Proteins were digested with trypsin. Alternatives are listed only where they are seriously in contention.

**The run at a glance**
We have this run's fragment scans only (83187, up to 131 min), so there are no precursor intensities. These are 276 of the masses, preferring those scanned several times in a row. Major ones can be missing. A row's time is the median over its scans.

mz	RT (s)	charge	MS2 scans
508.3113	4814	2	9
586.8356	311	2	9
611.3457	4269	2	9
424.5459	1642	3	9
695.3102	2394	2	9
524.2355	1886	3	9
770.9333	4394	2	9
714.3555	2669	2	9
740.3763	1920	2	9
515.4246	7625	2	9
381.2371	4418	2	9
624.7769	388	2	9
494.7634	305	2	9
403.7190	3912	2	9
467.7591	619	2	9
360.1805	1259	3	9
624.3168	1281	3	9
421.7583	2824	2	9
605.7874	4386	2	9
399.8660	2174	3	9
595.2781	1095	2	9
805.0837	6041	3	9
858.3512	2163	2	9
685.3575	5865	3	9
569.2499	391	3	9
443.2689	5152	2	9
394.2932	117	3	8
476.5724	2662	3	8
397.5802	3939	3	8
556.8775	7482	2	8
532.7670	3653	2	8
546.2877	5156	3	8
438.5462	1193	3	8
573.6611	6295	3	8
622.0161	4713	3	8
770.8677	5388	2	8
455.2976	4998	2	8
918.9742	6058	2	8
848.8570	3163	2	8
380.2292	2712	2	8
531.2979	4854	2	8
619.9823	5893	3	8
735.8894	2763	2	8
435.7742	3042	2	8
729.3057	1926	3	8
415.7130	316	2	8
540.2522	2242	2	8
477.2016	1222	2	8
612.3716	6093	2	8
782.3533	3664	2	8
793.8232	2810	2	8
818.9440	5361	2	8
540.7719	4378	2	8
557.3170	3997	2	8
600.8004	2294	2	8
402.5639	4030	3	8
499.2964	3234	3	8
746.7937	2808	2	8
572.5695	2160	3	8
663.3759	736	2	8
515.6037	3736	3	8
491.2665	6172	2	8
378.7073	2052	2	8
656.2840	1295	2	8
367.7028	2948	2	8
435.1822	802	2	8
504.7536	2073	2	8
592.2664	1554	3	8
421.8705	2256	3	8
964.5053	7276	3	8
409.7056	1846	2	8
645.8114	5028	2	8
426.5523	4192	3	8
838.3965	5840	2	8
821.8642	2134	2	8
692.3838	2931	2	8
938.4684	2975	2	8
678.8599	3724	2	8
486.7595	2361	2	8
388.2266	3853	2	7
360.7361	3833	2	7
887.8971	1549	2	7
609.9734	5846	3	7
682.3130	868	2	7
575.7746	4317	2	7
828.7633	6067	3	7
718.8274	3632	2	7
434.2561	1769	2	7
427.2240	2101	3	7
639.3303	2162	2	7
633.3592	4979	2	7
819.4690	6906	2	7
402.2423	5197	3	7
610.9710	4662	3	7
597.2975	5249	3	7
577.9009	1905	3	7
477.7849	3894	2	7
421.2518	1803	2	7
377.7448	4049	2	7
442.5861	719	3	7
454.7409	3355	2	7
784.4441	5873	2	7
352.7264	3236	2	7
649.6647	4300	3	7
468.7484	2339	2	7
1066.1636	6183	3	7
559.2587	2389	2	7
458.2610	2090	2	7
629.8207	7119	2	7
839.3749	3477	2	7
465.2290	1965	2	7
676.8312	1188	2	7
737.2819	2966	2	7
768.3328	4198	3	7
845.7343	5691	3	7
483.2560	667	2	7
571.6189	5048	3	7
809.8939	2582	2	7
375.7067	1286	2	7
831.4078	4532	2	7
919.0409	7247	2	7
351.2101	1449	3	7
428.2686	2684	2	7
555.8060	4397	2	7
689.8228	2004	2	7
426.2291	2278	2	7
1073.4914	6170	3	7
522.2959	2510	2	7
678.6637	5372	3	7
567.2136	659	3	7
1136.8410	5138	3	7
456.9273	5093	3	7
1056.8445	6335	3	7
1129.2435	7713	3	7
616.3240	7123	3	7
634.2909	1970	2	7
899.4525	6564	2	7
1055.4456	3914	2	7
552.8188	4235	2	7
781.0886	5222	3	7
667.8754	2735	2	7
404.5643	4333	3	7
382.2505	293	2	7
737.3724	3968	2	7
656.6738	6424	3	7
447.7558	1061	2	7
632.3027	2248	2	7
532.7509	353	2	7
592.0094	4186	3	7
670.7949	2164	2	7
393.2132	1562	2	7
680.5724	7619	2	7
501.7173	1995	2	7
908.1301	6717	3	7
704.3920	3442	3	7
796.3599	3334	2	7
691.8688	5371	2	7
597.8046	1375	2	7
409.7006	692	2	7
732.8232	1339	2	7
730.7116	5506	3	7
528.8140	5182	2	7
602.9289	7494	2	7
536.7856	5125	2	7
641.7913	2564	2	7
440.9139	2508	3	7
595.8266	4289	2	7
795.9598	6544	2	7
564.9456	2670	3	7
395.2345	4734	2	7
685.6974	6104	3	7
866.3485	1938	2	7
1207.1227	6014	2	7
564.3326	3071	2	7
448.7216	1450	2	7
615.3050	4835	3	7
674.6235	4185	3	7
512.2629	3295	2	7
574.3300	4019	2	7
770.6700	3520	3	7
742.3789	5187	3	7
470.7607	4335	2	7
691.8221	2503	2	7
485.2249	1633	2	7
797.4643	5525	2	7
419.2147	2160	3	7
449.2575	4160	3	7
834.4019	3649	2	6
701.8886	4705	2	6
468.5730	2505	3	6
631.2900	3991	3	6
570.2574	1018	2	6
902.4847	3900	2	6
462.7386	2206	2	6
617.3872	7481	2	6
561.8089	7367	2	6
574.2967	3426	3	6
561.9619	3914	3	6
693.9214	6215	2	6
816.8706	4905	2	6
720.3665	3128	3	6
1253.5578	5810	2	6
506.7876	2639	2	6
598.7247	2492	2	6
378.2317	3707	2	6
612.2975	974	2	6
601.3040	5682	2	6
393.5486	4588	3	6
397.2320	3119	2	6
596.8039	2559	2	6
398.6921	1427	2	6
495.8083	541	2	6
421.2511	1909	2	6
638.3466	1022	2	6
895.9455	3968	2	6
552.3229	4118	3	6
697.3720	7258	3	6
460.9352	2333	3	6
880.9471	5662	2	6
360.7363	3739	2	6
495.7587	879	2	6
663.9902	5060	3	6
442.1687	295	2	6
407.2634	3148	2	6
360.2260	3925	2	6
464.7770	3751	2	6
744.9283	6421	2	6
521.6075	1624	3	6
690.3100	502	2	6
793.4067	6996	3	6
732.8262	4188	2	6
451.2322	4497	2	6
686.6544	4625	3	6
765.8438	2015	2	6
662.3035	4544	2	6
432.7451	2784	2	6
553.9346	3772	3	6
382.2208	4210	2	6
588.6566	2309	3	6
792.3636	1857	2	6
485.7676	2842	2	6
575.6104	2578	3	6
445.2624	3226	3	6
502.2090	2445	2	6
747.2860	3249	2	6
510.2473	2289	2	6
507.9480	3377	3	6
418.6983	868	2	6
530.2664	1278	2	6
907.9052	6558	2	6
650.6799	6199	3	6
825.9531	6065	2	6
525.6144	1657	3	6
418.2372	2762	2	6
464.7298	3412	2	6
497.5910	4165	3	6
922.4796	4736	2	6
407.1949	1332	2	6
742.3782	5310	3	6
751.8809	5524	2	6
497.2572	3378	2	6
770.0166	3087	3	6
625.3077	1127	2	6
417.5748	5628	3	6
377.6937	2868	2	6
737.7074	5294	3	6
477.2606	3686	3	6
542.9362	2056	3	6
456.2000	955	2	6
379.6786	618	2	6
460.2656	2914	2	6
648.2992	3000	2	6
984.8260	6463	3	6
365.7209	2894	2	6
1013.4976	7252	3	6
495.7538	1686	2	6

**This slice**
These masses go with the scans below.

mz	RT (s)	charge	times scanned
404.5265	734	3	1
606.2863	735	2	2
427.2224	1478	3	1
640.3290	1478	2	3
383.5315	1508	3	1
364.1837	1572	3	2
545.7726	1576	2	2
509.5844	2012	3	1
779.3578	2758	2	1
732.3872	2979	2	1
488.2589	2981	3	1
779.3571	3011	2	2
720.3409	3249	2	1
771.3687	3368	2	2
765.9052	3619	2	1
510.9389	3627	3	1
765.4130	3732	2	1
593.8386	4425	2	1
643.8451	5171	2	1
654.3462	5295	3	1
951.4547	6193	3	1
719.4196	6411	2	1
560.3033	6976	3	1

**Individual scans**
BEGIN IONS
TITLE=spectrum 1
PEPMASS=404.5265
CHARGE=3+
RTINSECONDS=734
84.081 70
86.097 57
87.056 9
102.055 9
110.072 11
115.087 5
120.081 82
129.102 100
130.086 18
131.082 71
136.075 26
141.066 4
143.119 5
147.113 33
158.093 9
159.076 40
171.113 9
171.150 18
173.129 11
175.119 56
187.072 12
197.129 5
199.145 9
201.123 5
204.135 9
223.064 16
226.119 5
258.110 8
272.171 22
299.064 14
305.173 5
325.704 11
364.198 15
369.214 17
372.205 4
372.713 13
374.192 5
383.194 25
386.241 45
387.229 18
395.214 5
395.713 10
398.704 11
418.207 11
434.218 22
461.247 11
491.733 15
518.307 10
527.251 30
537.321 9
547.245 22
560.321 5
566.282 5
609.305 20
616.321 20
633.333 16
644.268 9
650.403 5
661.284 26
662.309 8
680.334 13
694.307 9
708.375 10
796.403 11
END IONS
Labelled peaks: 175.119: y_1; 518.307: y_4; 633.333: y_5; 796.403: y_6; 398.704: y_6^2; 434.218: y_7^2; 491.733: y_8^2; 527.251: y_9^2; 159.076: b_2; 158.093: y_1-NH3; 372.205: y_3-H2O; 141.066: b_2-H2O; 131.082: a_2; 258.110: AAD internal; 84.081: immonium K-NH3; 87.056: immonium N; 136.075: immonium Y
Likeliest peptide: SAADAYDKNTR - very strong

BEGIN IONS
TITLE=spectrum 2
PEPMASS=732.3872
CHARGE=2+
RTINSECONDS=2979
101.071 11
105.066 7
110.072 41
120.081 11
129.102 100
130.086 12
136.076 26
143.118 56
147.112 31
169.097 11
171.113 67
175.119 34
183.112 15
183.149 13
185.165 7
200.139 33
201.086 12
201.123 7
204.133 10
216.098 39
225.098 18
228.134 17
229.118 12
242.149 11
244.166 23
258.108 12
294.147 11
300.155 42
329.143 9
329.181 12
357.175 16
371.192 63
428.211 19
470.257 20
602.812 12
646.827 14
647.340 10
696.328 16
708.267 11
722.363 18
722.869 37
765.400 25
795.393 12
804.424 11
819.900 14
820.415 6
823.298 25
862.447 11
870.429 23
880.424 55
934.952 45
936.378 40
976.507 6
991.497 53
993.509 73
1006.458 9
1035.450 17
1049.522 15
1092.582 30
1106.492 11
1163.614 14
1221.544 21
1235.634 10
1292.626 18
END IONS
Labelled peaks: 175.119: y_1; 765.400: y_7; 880.424: y_8; 993.509: y_9; 1092.582: y_10; 1163.614: y_11; 646.827: y_12^2; 171.113: b_2; 300.155: b_3; 371.192: b_4; 470.257: b_5; 795.393: b_8-NH3; 143.118: a_2; 120.081: immonium F
Likeliest peptide: AVEAVIDNGSFGKR at M+1 - very strong

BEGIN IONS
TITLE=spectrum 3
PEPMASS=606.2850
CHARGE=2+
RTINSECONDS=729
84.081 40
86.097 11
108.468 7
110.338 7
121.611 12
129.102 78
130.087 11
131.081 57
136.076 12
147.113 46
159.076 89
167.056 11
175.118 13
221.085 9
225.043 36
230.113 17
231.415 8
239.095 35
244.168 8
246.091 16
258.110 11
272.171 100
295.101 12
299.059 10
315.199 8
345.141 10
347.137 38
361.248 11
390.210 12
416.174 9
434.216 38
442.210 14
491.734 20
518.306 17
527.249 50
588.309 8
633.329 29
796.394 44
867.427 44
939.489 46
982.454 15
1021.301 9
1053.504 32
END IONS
The same neutral mass as scan 1, at another charge and at about the same time. The peaks in common include scan 1's b_2, y_1, y_4, y_5, y_6, y_7^2, y_8^2 and y_9^2.
Labelled peaks: 175.118: y_1; 390.210: y_3; 518.306: y_4; 633.329: y_5; 796.394: y_6; 867.427: y_7; 434.216: y_7^2; 982.454: y_8; 491.734: y_8^2; 1053.504: y_9; 527.249: y_9^2; 159.076: b_2; 230.113: b_3; 345.141: b_4; 416.174: b_5; 131.081: a_2; 258.110: AAD internal; 84.081: immonium K-NH3; 136.076: immonium Y
Likeliest peptide: SAADAYDKNTR - very strong

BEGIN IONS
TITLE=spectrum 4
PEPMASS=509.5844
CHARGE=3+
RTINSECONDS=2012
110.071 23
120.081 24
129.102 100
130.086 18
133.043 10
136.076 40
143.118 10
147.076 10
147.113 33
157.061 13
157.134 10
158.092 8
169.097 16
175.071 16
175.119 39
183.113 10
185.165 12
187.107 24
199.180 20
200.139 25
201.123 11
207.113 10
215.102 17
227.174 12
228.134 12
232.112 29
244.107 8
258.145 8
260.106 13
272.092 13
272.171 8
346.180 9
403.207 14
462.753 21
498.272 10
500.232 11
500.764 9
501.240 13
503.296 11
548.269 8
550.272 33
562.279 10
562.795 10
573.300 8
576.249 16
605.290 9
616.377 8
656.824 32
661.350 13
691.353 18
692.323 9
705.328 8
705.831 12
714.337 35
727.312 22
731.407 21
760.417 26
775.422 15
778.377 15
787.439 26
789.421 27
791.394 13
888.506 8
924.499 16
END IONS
Labelled peaks: 175.119: y_1; 616.377: y_5; 787.439: y_7; 924.499: y_8; 462.753: y_8^2; 498.272: y_9^2; 562.795: y_10^2; 656.824: y_12^2; 714.337: y_13^2; 215.102: b_2; 158.092: y_1-NH3; 705.328: y_13-H2O^2; 187.107: a_2; 110.071: immonium H; 705.831: y_13-H2O^2+i
Likeliest peptide: VDGMEAHGNTQIVR - very strong

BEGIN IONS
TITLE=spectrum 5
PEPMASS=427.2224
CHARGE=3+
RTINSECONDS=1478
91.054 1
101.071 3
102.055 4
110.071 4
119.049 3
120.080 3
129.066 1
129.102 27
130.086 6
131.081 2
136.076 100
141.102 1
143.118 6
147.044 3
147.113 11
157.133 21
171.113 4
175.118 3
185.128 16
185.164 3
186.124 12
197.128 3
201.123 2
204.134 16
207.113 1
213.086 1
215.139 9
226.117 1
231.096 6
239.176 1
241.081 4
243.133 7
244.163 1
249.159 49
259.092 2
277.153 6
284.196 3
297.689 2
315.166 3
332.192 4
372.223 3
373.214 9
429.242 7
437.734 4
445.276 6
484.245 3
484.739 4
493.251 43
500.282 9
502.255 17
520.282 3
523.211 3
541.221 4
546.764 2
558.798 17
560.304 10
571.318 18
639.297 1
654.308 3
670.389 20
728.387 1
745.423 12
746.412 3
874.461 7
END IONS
Labelled peaks: none made
Likeliest peptide: unassigned

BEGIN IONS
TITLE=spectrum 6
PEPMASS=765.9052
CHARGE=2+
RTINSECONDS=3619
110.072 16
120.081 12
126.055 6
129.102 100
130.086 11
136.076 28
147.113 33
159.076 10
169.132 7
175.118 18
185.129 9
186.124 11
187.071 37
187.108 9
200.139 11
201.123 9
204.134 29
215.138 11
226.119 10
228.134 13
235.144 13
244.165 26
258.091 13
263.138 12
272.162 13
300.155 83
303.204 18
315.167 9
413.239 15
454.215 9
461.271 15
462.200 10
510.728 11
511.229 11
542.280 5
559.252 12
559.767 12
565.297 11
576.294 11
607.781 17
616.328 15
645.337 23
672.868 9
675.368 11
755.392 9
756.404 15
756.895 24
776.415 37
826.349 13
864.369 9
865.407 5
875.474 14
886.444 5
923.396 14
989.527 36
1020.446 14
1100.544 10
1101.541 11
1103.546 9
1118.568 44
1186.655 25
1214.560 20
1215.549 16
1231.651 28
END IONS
Labelled peaks: 147.113: y_1; 204.134: y_2; 675.368: y_6; 776.415: y_7; 875.474: y_8; 989.527: y_9; 1118.568: y_10; 1231.651: y_11; 616.328: y_11^2; 672.868: y_12^2; 187.071: b_2; 300.155: b_3; 413.239: b_4; 542.280: b_5; 755.392: b_7; 129.102: y_1-H2O; 130.086: y_1-NH3; 186.124: y_2-H2O; 187.108: y_2-NH3; 1100.544: y_10-H2O; 1101.541: y_10-NH3; 159.076: a_2; 272.162: a_3; 756.895: precursor-H2O^2; 185.129: AL internal; 201.123: VT internal; 215.138: TL internal; 315.167: NVT internal
Likeliest peptide: N(deam)ALLENVTLDKDGK - very strong

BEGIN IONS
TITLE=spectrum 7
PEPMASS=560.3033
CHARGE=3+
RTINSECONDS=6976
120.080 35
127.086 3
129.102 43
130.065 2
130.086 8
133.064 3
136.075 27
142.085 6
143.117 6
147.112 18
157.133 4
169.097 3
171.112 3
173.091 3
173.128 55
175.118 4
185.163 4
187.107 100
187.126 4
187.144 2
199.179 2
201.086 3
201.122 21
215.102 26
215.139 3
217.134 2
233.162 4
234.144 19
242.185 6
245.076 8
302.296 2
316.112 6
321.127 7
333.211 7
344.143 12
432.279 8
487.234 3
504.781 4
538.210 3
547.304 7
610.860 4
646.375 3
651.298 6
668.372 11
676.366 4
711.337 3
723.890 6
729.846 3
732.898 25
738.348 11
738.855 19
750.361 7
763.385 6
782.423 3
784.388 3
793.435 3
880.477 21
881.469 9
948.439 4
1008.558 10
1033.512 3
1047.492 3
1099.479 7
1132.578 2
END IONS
Labelled peaks: 147.112: y_1; 234.144: y_2; 333.211: y_3; 432.279: y_4; 547.304: y_5; 646.375: y_6; 793.435: y_7; 880.477: y_8; 1008.558: y_9; 504.781: y_9^2; 610.860: y_11^2; 668.372: y_12^2; 732.898: y_13^2; 782.423: y_14^2; 215.102: b_2; 344.143: b_3; 1033.512: b_9; 1132.578: b_10; 129.102: y_1-H2O; 130.086: y_1-NH3; 723.890: y_13-H2O^2; 187.107: a_2; 242.185: LK internal; 245.076: ED internal; 120.080: immonium F
Likeliest peptide: DVEDVLKSFVDVVSK - very strong

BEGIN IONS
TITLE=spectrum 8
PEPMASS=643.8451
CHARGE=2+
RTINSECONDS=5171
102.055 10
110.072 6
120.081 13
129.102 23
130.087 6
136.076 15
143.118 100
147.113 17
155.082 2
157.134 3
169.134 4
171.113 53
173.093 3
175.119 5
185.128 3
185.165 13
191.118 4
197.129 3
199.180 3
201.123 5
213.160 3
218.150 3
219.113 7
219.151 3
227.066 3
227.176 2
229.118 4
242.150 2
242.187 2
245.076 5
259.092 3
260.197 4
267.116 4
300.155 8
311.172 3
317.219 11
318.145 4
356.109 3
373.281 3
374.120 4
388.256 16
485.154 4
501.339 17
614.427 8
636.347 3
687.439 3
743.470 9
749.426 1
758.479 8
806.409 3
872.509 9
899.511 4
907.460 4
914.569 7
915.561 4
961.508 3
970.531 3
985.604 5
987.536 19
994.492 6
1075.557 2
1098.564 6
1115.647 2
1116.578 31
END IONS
Labelled peaks: 147.113: y_1; 260.197: y_2; 373.281: y_3; 1116.578: y_10; 171.113: b_2; 242.150: b_3; 129.102: y_1-H2O; 130.087: y_1-NH3; 242.187: y_2-H2O; 1098.564: y_10-H2O; 143.118: a_2; 157.134: LA-CO internal; 185.128: LA internal; 199.180: IL-CO internal; 227.176: IL internal; 110.072: immonium H; 136.076: immonium Y
Likeliest peptide: GLAGSYNHNILK - weak

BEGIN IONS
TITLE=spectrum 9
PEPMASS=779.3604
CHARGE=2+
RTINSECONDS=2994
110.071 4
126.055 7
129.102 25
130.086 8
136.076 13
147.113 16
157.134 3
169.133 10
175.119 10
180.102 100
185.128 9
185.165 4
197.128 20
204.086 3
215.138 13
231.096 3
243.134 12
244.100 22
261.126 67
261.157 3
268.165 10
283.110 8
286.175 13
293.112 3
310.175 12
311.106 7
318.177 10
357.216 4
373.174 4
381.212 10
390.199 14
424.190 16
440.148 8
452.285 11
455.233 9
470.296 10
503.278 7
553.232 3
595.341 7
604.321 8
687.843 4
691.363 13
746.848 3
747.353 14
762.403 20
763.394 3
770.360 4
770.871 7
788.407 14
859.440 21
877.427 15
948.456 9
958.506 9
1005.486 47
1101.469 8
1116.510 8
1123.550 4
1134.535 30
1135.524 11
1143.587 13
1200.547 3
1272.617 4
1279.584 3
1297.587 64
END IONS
Labelled peaks: 147.113: y_1; 390.199: y_3; 503.278: y_4; 604.321: y_5; 691.363: y_6; 762.403: y_7; 877.427: y_8; 948.456: y_9; 1005.486: y_10; 1134.535: y_11; 1297.587: y_12; 261.126: b_2; 424.190: b_3; 553.232: b_4; 129.102: y_1-H2O; 130.086: y_1-NH3; 373.174: y_3-NH3; 1116.510: y_11-H2O; 1279.584: y_12-H2O; 197.128: b_2-CH4SO; 770.360: precursor-H2O^2; 215.138: TL internal; 283.110: M(ox)Y-CO internal; 293.112: YE internal; 311.106: M(ox)Y internal; 440.148: M(ox)YE internal; 136.076: immonium Y
Likeliest peptide: IM(ox)YEGADASTLNEK - very strong

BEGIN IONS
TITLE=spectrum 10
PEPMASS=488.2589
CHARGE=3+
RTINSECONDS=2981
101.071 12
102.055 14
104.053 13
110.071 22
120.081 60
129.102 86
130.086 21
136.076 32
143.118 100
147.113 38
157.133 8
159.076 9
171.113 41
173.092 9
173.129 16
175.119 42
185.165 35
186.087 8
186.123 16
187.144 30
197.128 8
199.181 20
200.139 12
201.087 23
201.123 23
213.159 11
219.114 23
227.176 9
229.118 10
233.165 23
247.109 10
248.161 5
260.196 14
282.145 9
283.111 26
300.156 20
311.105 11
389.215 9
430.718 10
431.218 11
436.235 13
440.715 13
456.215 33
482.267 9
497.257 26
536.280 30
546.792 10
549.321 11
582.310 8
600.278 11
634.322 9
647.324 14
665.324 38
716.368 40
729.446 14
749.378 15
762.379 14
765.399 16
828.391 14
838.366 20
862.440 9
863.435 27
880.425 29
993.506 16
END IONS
Labelled peaks: 175.119: y_1; 765.399: y_7; 880.425: y_8; 440.715: y_8^2; 993.506: y_9; 497.257: y_9^2; 546.792: y_10^2; 582.310: y_11^2; 171.113: b_2; 300.156: b_3; 282.145: b_3-H2O; 143.118: a_2; 102.055: immonium E; 120.081: immonium F
Likeliest peptide: AVEAVIDNGSFGKR - very strong

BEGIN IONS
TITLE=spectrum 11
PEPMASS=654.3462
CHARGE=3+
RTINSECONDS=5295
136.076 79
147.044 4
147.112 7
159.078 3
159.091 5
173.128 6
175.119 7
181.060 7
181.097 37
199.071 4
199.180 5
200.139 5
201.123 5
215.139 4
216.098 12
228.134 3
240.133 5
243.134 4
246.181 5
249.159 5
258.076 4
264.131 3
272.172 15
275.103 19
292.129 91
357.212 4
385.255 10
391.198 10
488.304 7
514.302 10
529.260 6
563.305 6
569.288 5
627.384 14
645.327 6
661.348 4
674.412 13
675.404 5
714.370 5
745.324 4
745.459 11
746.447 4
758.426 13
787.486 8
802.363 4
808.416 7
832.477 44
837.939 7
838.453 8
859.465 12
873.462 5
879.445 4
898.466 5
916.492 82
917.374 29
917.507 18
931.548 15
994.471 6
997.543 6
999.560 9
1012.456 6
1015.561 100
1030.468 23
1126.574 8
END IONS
Labelled peaks: none made
Likeliest peptide: not identified

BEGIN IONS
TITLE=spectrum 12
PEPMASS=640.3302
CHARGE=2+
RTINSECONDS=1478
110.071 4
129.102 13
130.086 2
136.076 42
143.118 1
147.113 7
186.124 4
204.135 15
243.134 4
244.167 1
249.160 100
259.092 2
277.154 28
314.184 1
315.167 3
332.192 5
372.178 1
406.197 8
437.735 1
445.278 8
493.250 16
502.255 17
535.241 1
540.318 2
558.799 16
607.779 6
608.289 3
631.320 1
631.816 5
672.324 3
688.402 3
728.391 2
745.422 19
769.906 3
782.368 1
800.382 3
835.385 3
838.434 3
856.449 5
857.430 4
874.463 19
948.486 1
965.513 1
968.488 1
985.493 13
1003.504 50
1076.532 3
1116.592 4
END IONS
Labelled peaks: none made
Likeliest peptide: not identified

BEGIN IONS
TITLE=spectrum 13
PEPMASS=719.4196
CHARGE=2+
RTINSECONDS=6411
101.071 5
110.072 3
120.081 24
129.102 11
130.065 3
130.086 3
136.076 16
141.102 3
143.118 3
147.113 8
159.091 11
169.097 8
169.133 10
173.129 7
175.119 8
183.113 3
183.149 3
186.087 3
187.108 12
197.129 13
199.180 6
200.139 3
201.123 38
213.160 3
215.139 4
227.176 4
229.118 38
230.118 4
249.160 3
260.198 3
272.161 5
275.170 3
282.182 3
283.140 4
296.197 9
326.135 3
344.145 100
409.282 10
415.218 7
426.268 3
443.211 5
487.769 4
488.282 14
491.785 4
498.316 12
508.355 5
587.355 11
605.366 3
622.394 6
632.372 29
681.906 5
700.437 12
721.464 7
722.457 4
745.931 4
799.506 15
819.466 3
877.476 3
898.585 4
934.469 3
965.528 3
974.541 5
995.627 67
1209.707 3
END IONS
Labelled peaks: 147.113: y_1; 275.170: y_2; 488.282: y_4; 587.355: y_5; 700.437: y_6; 799.506: y_7; 898.585: y_8; 995.627: y_9; 498.316: y_9^2; 1209.707: y_11; 605.366: y_11^2; 229.118: b_2; 344.145: b_3; 443.211: b_4; 129.102: y_1-H2O; 130.086: y_1-NH3; 326.135: b_3-H2O; 201.123: a_2; 415.218: a_4; 169.133: VP-CO internal; 197.129: VP internal; 213.160: VL internal; 296.197: VPV internal; 409.282: PVVL internal; 426.268: VLVN internal; 622.394: PVVLVN internal; 101.071: immonium Q
Likeliest peptide: DLDVPVVLVNVQK - very strong

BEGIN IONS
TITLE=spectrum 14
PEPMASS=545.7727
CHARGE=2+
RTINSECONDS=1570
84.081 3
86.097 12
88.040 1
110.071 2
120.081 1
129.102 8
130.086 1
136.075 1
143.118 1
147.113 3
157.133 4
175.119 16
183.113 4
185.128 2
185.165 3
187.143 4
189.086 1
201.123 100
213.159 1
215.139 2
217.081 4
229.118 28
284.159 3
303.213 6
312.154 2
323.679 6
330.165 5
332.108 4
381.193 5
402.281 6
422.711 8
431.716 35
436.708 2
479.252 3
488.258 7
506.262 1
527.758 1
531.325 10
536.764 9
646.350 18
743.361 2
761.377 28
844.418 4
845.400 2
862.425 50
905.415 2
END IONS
Labelled peaks: 175.119: y_1; 303.213: y_2; 402.281: y_3; 531.325: y_4; 646.350: y_5; 323.679: y_5^2; 761.377: y_6; 381.193: y_6^2; 862.425: y_7; 431.716: y_7^2; 488.258: y_8^2; 229.118: b_2; 330.165: b_3; 743.361: y_6-H2O; 844.418: y_7-H2O; 845.400: y_7-NH3; 422.711: y_7-H2O^2; 479.252: y_8-H2O^2; 312.154: b_3-H2O; 88.040: a_1; 201.123: a_2; 536.764: precursor-H2O^2; 187.143: LT-CO internal; 189.086: TD-CO internal; 215.139: LT internal; 217.081: TD internal; 332.108: TDD internal; 84.081: immonium K-NH3; 86.097: immonium L/I
Likeliest peptide: DLTDDEVKR - very strong

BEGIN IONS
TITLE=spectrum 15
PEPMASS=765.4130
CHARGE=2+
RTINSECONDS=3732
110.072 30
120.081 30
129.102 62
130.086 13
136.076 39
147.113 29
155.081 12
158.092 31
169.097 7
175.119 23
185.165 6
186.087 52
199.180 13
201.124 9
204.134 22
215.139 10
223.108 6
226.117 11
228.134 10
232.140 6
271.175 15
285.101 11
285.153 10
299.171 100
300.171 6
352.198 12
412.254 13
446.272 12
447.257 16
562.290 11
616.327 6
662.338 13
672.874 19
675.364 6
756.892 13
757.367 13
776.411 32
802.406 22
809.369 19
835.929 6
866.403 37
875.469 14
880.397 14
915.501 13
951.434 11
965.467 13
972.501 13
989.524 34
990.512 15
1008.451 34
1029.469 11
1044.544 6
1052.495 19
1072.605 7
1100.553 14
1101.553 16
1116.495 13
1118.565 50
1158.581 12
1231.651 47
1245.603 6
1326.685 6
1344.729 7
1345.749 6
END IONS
Against scan 6, the neutral mass is about 0.98 Da lighter. Shared peaks include scan 6's y_6, y_7, y_8, y_9, y_10, y_11, y_11^2 and y_12^2. Shifted by that mass: that scan's b_2 to 186.087, b_3 to 299.171, b_4 to 412.254.
Labelled peaks: 147.113: y_1; 204.134: y_2; 447.257: y_4; 562.290: y_5; 675.364: y_6; 776.411: y_7; 875.469: y_8; 989.524: y_9; 1118.565: y_10; 1231.651: y_11; 616.327: y_11^2; 1344.729: y_12; 672.874: y_12^2; 186.087: b_2; 299.171: b_3; 412.254: b_4; 1326.685: b_12; 129.102: y_1-H2O; 130.086: y_1-NH3; 972.501: y_9-NH3; 1100.553: y_10-H2O; 1101.553: y_10-NH3; 158.092: a_2; 271.175: a_3; 756.892: precursor-NH3^2; 201.124: VT internal
Likeliest peptide: NALLENVTLDKDGK - very strong
Further peaks fit a co-eluting peptide: TLHPDNMAAGPASYGM(ox)TDTLGR [z=3] - 175.119: y_1; 215.139: b_2; 232.140: y_2; 352.198: b_3; 446.272: y_4; 866.403: y_8; 880.397: b_8; 951.434: b_9; 1008.451: b_10; 1029.469: y_9; 1116.495: y_10

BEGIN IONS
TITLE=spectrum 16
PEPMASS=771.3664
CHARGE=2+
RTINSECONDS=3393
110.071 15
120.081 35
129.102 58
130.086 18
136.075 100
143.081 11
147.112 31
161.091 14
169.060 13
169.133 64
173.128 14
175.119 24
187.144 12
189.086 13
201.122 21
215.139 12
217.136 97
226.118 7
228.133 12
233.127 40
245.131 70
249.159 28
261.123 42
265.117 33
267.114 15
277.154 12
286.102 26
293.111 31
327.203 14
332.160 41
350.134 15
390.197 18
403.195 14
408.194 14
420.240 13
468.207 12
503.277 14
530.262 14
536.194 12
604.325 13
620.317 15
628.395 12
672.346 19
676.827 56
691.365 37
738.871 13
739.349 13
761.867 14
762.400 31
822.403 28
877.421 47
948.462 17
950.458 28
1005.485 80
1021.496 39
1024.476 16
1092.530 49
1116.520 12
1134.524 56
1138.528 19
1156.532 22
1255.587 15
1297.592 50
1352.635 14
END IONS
Against scan 9, the neutral mass is about 15.99 Da lighter. The peaks in common include that scan's y_5, y_6, y_7, y_8, y_9, y_10, y_11 and y_12. Shifted by that mass: scan 9's b_2 to 245.131, b_3 to 408.194.
Labelled peaks: 147.112: y_1; 390.197: y_3; 503.277: y_4; 604.325: y_5; 691.365: y_6; 762.400: y_7; 877.421: y_8; 948.462: y_9; 1005.485: y_10; 1134.524: y_11; 1297.592: y_12; 245.131: b_2; 408.194: b_3; 129.102: y_1-H2O; 130.086: y_1-NH3; 1116.520: y_11-H2O; 217.136: a_2; 187.144: TL-CO internal; 215.139: TL internal; 228.133: LN internal; 265.117: YE-CO internal; 293.111: YE internal; 350.134: YEG internal; 136.075: immonium Y
Likeliest peptide: IMYEGADASTLNEK - strong
Further peaks fit a co-eluting peptide: STPYAAQMAAETATK [z=2] - 189.086: b_2; 822.403: y_8; 950.458: y_9; 1021.496: y_10; 1092.530: y_11; 1255.587: y_12

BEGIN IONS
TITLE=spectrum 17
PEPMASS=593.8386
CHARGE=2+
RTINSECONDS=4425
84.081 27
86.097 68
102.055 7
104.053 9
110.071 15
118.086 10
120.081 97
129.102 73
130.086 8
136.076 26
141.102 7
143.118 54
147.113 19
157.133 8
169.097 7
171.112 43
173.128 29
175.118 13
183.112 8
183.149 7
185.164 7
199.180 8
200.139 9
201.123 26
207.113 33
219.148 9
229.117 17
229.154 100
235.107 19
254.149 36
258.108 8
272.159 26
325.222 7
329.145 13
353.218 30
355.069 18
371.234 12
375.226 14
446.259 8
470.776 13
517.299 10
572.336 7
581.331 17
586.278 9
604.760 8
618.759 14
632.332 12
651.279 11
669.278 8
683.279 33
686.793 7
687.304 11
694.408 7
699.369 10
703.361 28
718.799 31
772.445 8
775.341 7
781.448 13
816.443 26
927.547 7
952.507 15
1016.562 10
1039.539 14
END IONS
Labelled peaks: 118.086: y_1; 375.226: y_3; 446.259: y_4; 517.299: y_5; 632.332: y_6; 703.361: y_7; 816.443: y_8; 1016.562: y_10; 171.112: b_2; 272.159: b_3; 371.234: b_4; 470.776: b_10^2; 229.117: y_2-H2O; 254.149: b_3-H2O; 353.218: b_4-H2O; 143.118: a_2; 258.108: ADA internal; 329.145: ADAA internal; 84.081: immonium K-NH3; 86.097: immonium L/I; 102.055: immonium E
Likeliest peptide: AVTVIADAAKEV - very strong

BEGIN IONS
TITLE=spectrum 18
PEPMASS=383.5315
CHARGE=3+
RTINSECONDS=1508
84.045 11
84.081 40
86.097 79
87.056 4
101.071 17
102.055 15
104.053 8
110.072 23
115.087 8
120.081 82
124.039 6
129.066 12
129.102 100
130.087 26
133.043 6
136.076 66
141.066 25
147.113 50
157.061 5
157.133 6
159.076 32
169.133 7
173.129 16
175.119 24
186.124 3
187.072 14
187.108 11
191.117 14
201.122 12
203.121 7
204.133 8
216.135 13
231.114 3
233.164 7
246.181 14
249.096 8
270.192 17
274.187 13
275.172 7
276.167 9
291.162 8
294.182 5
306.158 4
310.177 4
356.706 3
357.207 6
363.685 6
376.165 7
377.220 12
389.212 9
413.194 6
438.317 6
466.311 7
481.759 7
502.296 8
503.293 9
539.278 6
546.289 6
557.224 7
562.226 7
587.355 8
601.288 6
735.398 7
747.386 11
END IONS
Labelled peaks: 147.113: y_1; 246.181: y_2; 377.220: y_3; 587.355: y_5; 294.182: y_5^2; 747.386: y_6; 481.759: y_8^2; 546.289: y_9^2; 187.072: b_2; 562.226: b_5; 129.102: y_1-H2O; 130.087: y_1-NH3; 159.076: a_2; 376.165: SKC(cam) internal; 84.045: immonium E-H2O; 84.081: immonium K-NH3; 86.097: immonium L/I; 102.055: immonium E; 104.053: immonium M; 133.043: immonium C(cam)
Likeliest peptide: GESKC(cam)PLMVK - very strong

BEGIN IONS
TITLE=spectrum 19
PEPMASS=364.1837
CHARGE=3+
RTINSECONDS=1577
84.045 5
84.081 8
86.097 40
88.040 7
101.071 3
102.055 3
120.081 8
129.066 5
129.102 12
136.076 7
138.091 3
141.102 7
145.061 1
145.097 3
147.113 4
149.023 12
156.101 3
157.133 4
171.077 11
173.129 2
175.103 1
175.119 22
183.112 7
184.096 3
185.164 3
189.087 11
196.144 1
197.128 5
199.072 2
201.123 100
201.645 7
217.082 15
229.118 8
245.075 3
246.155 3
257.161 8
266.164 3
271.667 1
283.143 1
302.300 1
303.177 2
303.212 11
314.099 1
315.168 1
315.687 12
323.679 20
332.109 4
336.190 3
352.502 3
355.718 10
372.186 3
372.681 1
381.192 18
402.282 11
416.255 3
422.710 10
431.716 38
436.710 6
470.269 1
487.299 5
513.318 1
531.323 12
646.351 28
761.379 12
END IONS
The same neutral mass as scan 14, at another charge and at about the same time. Recurring here: scan 14's y_2, y_3, y_4, y_5, y_5^2, y_6, y_6^2 and y_7^2.
Labelled peaks: 175.119: y_1; 303.212: y_2; 402.282: y_3; 201.645: y_3^2; 531.323: y_4; 266.164: y_4^2; 646.351: y_5; 323.679: y_5^2; 761.379: y_6; 381.192: y_6^2; 431.716: y_7^2; 229.118: b_2; 513.318: y_4-H2O; 257.161: y_4-H2O^2; 315.168: y_5-NH3^2; 372.186: y_6-H2O^2; 372.681: y_6-NH3^2; 422.710: y_7-H2O^2; 88.040: a_1; 201.123: a_2; 189.087: TD-CO internal; 199.072: TD-H2O internal; 217.082: TD internal; 245.075: DE internal; 314.099: TDD-H2O internal; 332.109: TDD internal; 84.045: immonium E-H2O; 84.081: immonium K-NH3; 86.097: immonium L/I; 102.055: immonium E
Likeliest peptide: DLTDDEVKR - very strong

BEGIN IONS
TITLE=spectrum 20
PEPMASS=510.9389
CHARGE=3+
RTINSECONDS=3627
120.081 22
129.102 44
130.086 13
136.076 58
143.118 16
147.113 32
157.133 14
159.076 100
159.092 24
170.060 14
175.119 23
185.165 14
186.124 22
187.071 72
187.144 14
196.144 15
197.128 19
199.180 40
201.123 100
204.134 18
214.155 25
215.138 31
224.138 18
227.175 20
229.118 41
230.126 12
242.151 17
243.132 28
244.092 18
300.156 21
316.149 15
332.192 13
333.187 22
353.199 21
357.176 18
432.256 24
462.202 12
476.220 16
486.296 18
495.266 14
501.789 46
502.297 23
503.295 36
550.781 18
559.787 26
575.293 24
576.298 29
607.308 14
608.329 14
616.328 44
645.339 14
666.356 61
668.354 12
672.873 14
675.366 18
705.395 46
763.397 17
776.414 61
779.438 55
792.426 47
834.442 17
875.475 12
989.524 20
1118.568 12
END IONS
The same neutral mass as scan 6, in a different charge state and at about the same time. The peaks in common include that scan's y_2, y_6, y_7, y_8, y_9, y_10, y_11^2 and y_12^2.
Labelled peaks: 147.113: y_1; 204.134: y_2; 675.366: y_6; 776.414: y_7; 875.475: y_8; 989.524: y_9; 495.266: y_9^2; 1118.568: y_10; 559.787: y_10^2; 616.328: y_11^2; 672.873: y_12^2; 187.071: b_2; 300.156: b_3; 129.102: y_1-H2O; 130.086: y_1-NH3; 186.124: y_2-H2O; 550.781: y_10-H2O^2; 159.076: a_2; 357.176: LEN internal
Likeliest peptide: N(deam)ALLENVTLDKDGK - strong

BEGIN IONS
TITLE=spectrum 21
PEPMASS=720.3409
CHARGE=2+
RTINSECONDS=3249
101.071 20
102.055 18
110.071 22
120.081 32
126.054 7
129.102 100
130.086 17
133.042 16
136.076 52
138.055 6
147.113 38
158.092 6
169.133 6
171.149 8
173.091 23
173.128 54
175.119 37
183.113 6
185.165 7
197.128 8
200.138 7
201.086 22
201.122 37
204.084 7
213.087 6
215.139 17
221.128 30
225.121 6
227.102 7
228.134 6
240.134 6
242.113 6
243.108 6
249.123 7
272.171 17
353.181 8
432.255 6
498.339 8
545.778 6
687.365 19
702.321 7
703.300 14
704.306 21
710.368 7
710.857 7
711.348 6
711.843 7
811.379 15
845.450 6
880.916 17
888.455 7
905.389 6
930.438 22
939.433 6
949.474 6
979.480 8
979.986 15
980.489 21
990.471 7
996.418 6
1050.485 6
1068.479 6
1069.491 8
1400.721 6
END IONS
Labelled peaks: none made
Likeliest peptide: unassigned

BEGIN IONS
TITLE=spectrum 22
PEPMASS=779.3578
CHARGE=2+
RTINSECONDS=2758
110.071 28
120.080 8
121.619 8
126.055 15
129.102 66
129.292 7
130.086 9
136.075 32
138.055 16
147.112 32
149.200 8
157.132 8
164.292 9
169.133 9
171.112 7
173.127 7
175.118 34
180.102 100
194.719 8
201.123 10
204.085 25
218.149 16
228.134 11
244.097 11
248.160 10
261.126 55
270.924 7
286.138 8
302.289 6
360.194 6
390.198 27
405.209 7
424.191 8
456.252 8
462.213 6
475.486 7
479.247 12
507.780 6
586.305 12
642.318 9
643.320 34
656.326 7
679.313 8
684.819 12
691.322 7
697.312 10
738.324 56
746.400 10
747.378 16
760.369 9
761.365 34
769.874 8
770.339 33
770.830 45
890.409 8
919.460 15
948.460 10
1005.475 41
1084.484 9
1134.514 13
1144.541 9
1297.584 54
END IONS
Same precursor as scan 9, but 4 min earlier. The peaks in common include that scan's b_2, b_3, y_1, y_3, y_9, y_10, y_11 and y_12.
Labelled peaks: 147.112: y_1; 390.198: y_3; 948.460: y_9; 1005.475: y_10; 1134.514: y_11; 1297.584: y_12; 261.126: b_2; 424.191: b_3; 129.102: y_1-H2O; 130.086: y_1-NH3; 770.339: precursor-H2O^2; 136.075: immonium Y
Likeliest peptide: IM(ox)YEGADASTLNEK - strong

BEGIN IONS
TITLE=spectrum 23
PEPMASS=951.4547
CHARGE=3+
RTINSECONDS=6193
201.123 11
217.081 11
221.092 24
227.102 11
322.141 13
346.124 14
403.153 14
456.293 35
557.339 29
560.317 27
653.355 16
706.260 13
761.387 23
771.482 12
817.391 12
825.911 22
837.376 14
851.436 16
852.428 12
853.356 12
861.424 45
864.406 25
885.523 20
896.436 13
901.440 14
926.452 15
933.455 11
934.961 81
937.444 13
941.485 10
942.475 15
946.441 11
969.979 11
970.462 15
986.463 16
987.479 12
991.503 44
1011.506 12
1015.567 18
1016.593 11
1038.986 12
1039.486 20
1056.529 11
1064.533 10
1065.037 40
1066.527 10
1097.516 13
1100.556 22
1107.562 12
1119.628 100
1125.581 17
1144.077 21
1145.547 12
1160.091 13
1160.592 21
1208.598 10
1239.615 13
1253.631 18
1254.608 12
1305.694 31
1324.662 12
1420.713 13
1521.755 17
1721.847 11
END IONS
Labelled peaks: 456.293: y_4; 557.339: y_5; 771.482: y_7; 885.523: y_8; 1119.628: y_10; 560.317: y_10^2; 1305.694: y_12; 653.355: y_12^2; 1420.713: y_13; 1521.755: y_14; 761.387: y_14^2; 825.911: y_15^2; 1721.847: y_16; 861.424: y_16^2; 934.961: y_17^2; 991.503: y_18^2; 1065.037: y_19^2; 1100.556: y_20^2; 1144.077: y_21^2; 1208.598: y_22^2; 221.092: b_2; 322.141: b_3; 817.391: y_15-NH3^2; 852.428: y_16-H2O^2; 926.452: y_17-NH3^2; 1056.529: y_19-NH3^2; 706.260: b_7-H2O; 217.081: TD internal; 227.102: EP internal; 346.124: TDE internal
Likeliest peptide: GYTDESAFIFAETDGEPHNTITPIAR - very strong

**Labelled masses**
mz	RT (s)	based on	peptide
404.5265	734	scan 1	SAADAYDKNTR
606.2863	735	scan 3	SAADAYDKNTR
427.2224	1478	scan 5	unlabelled
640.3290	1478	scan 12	unlabelled
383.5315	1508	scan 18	GESKC(cam)PLMVK
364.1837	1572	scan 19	DLTDDEVKR
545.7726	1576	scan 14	DLTDDEVKR
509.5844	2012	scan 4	VDGMEAHGNTQIVR
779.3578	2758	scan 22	IM(ox)YEGADASTLNEK
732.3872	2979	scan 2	AVEAVIDNGSFGKR at M+1
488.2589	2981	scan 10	AVEAVIDNGSFGKR
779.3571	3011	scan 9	IM(ox)YEGADASTLNEK
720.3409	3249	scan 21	unlabelled
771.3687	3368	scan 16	IMYEGADASTLNEK
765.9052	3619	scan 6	N(deam)ALLENVTLDKDGK
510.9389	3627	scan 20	N(deam)ALLENVTLDKDGK
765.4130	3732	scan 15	NALLENVTLDKDGK
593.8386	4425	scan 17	AVTVIADAAKEV
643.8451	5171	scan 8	GLAGSYNHNILK (only a guess)
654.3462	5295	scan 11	unlabelled
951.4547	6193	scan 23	GYTDESAFIFAETDGEPHNTITPIAR
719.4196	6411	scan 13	DLDVPVVLVNVQK
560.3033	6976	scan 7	DVEDVLKSFVDVVSK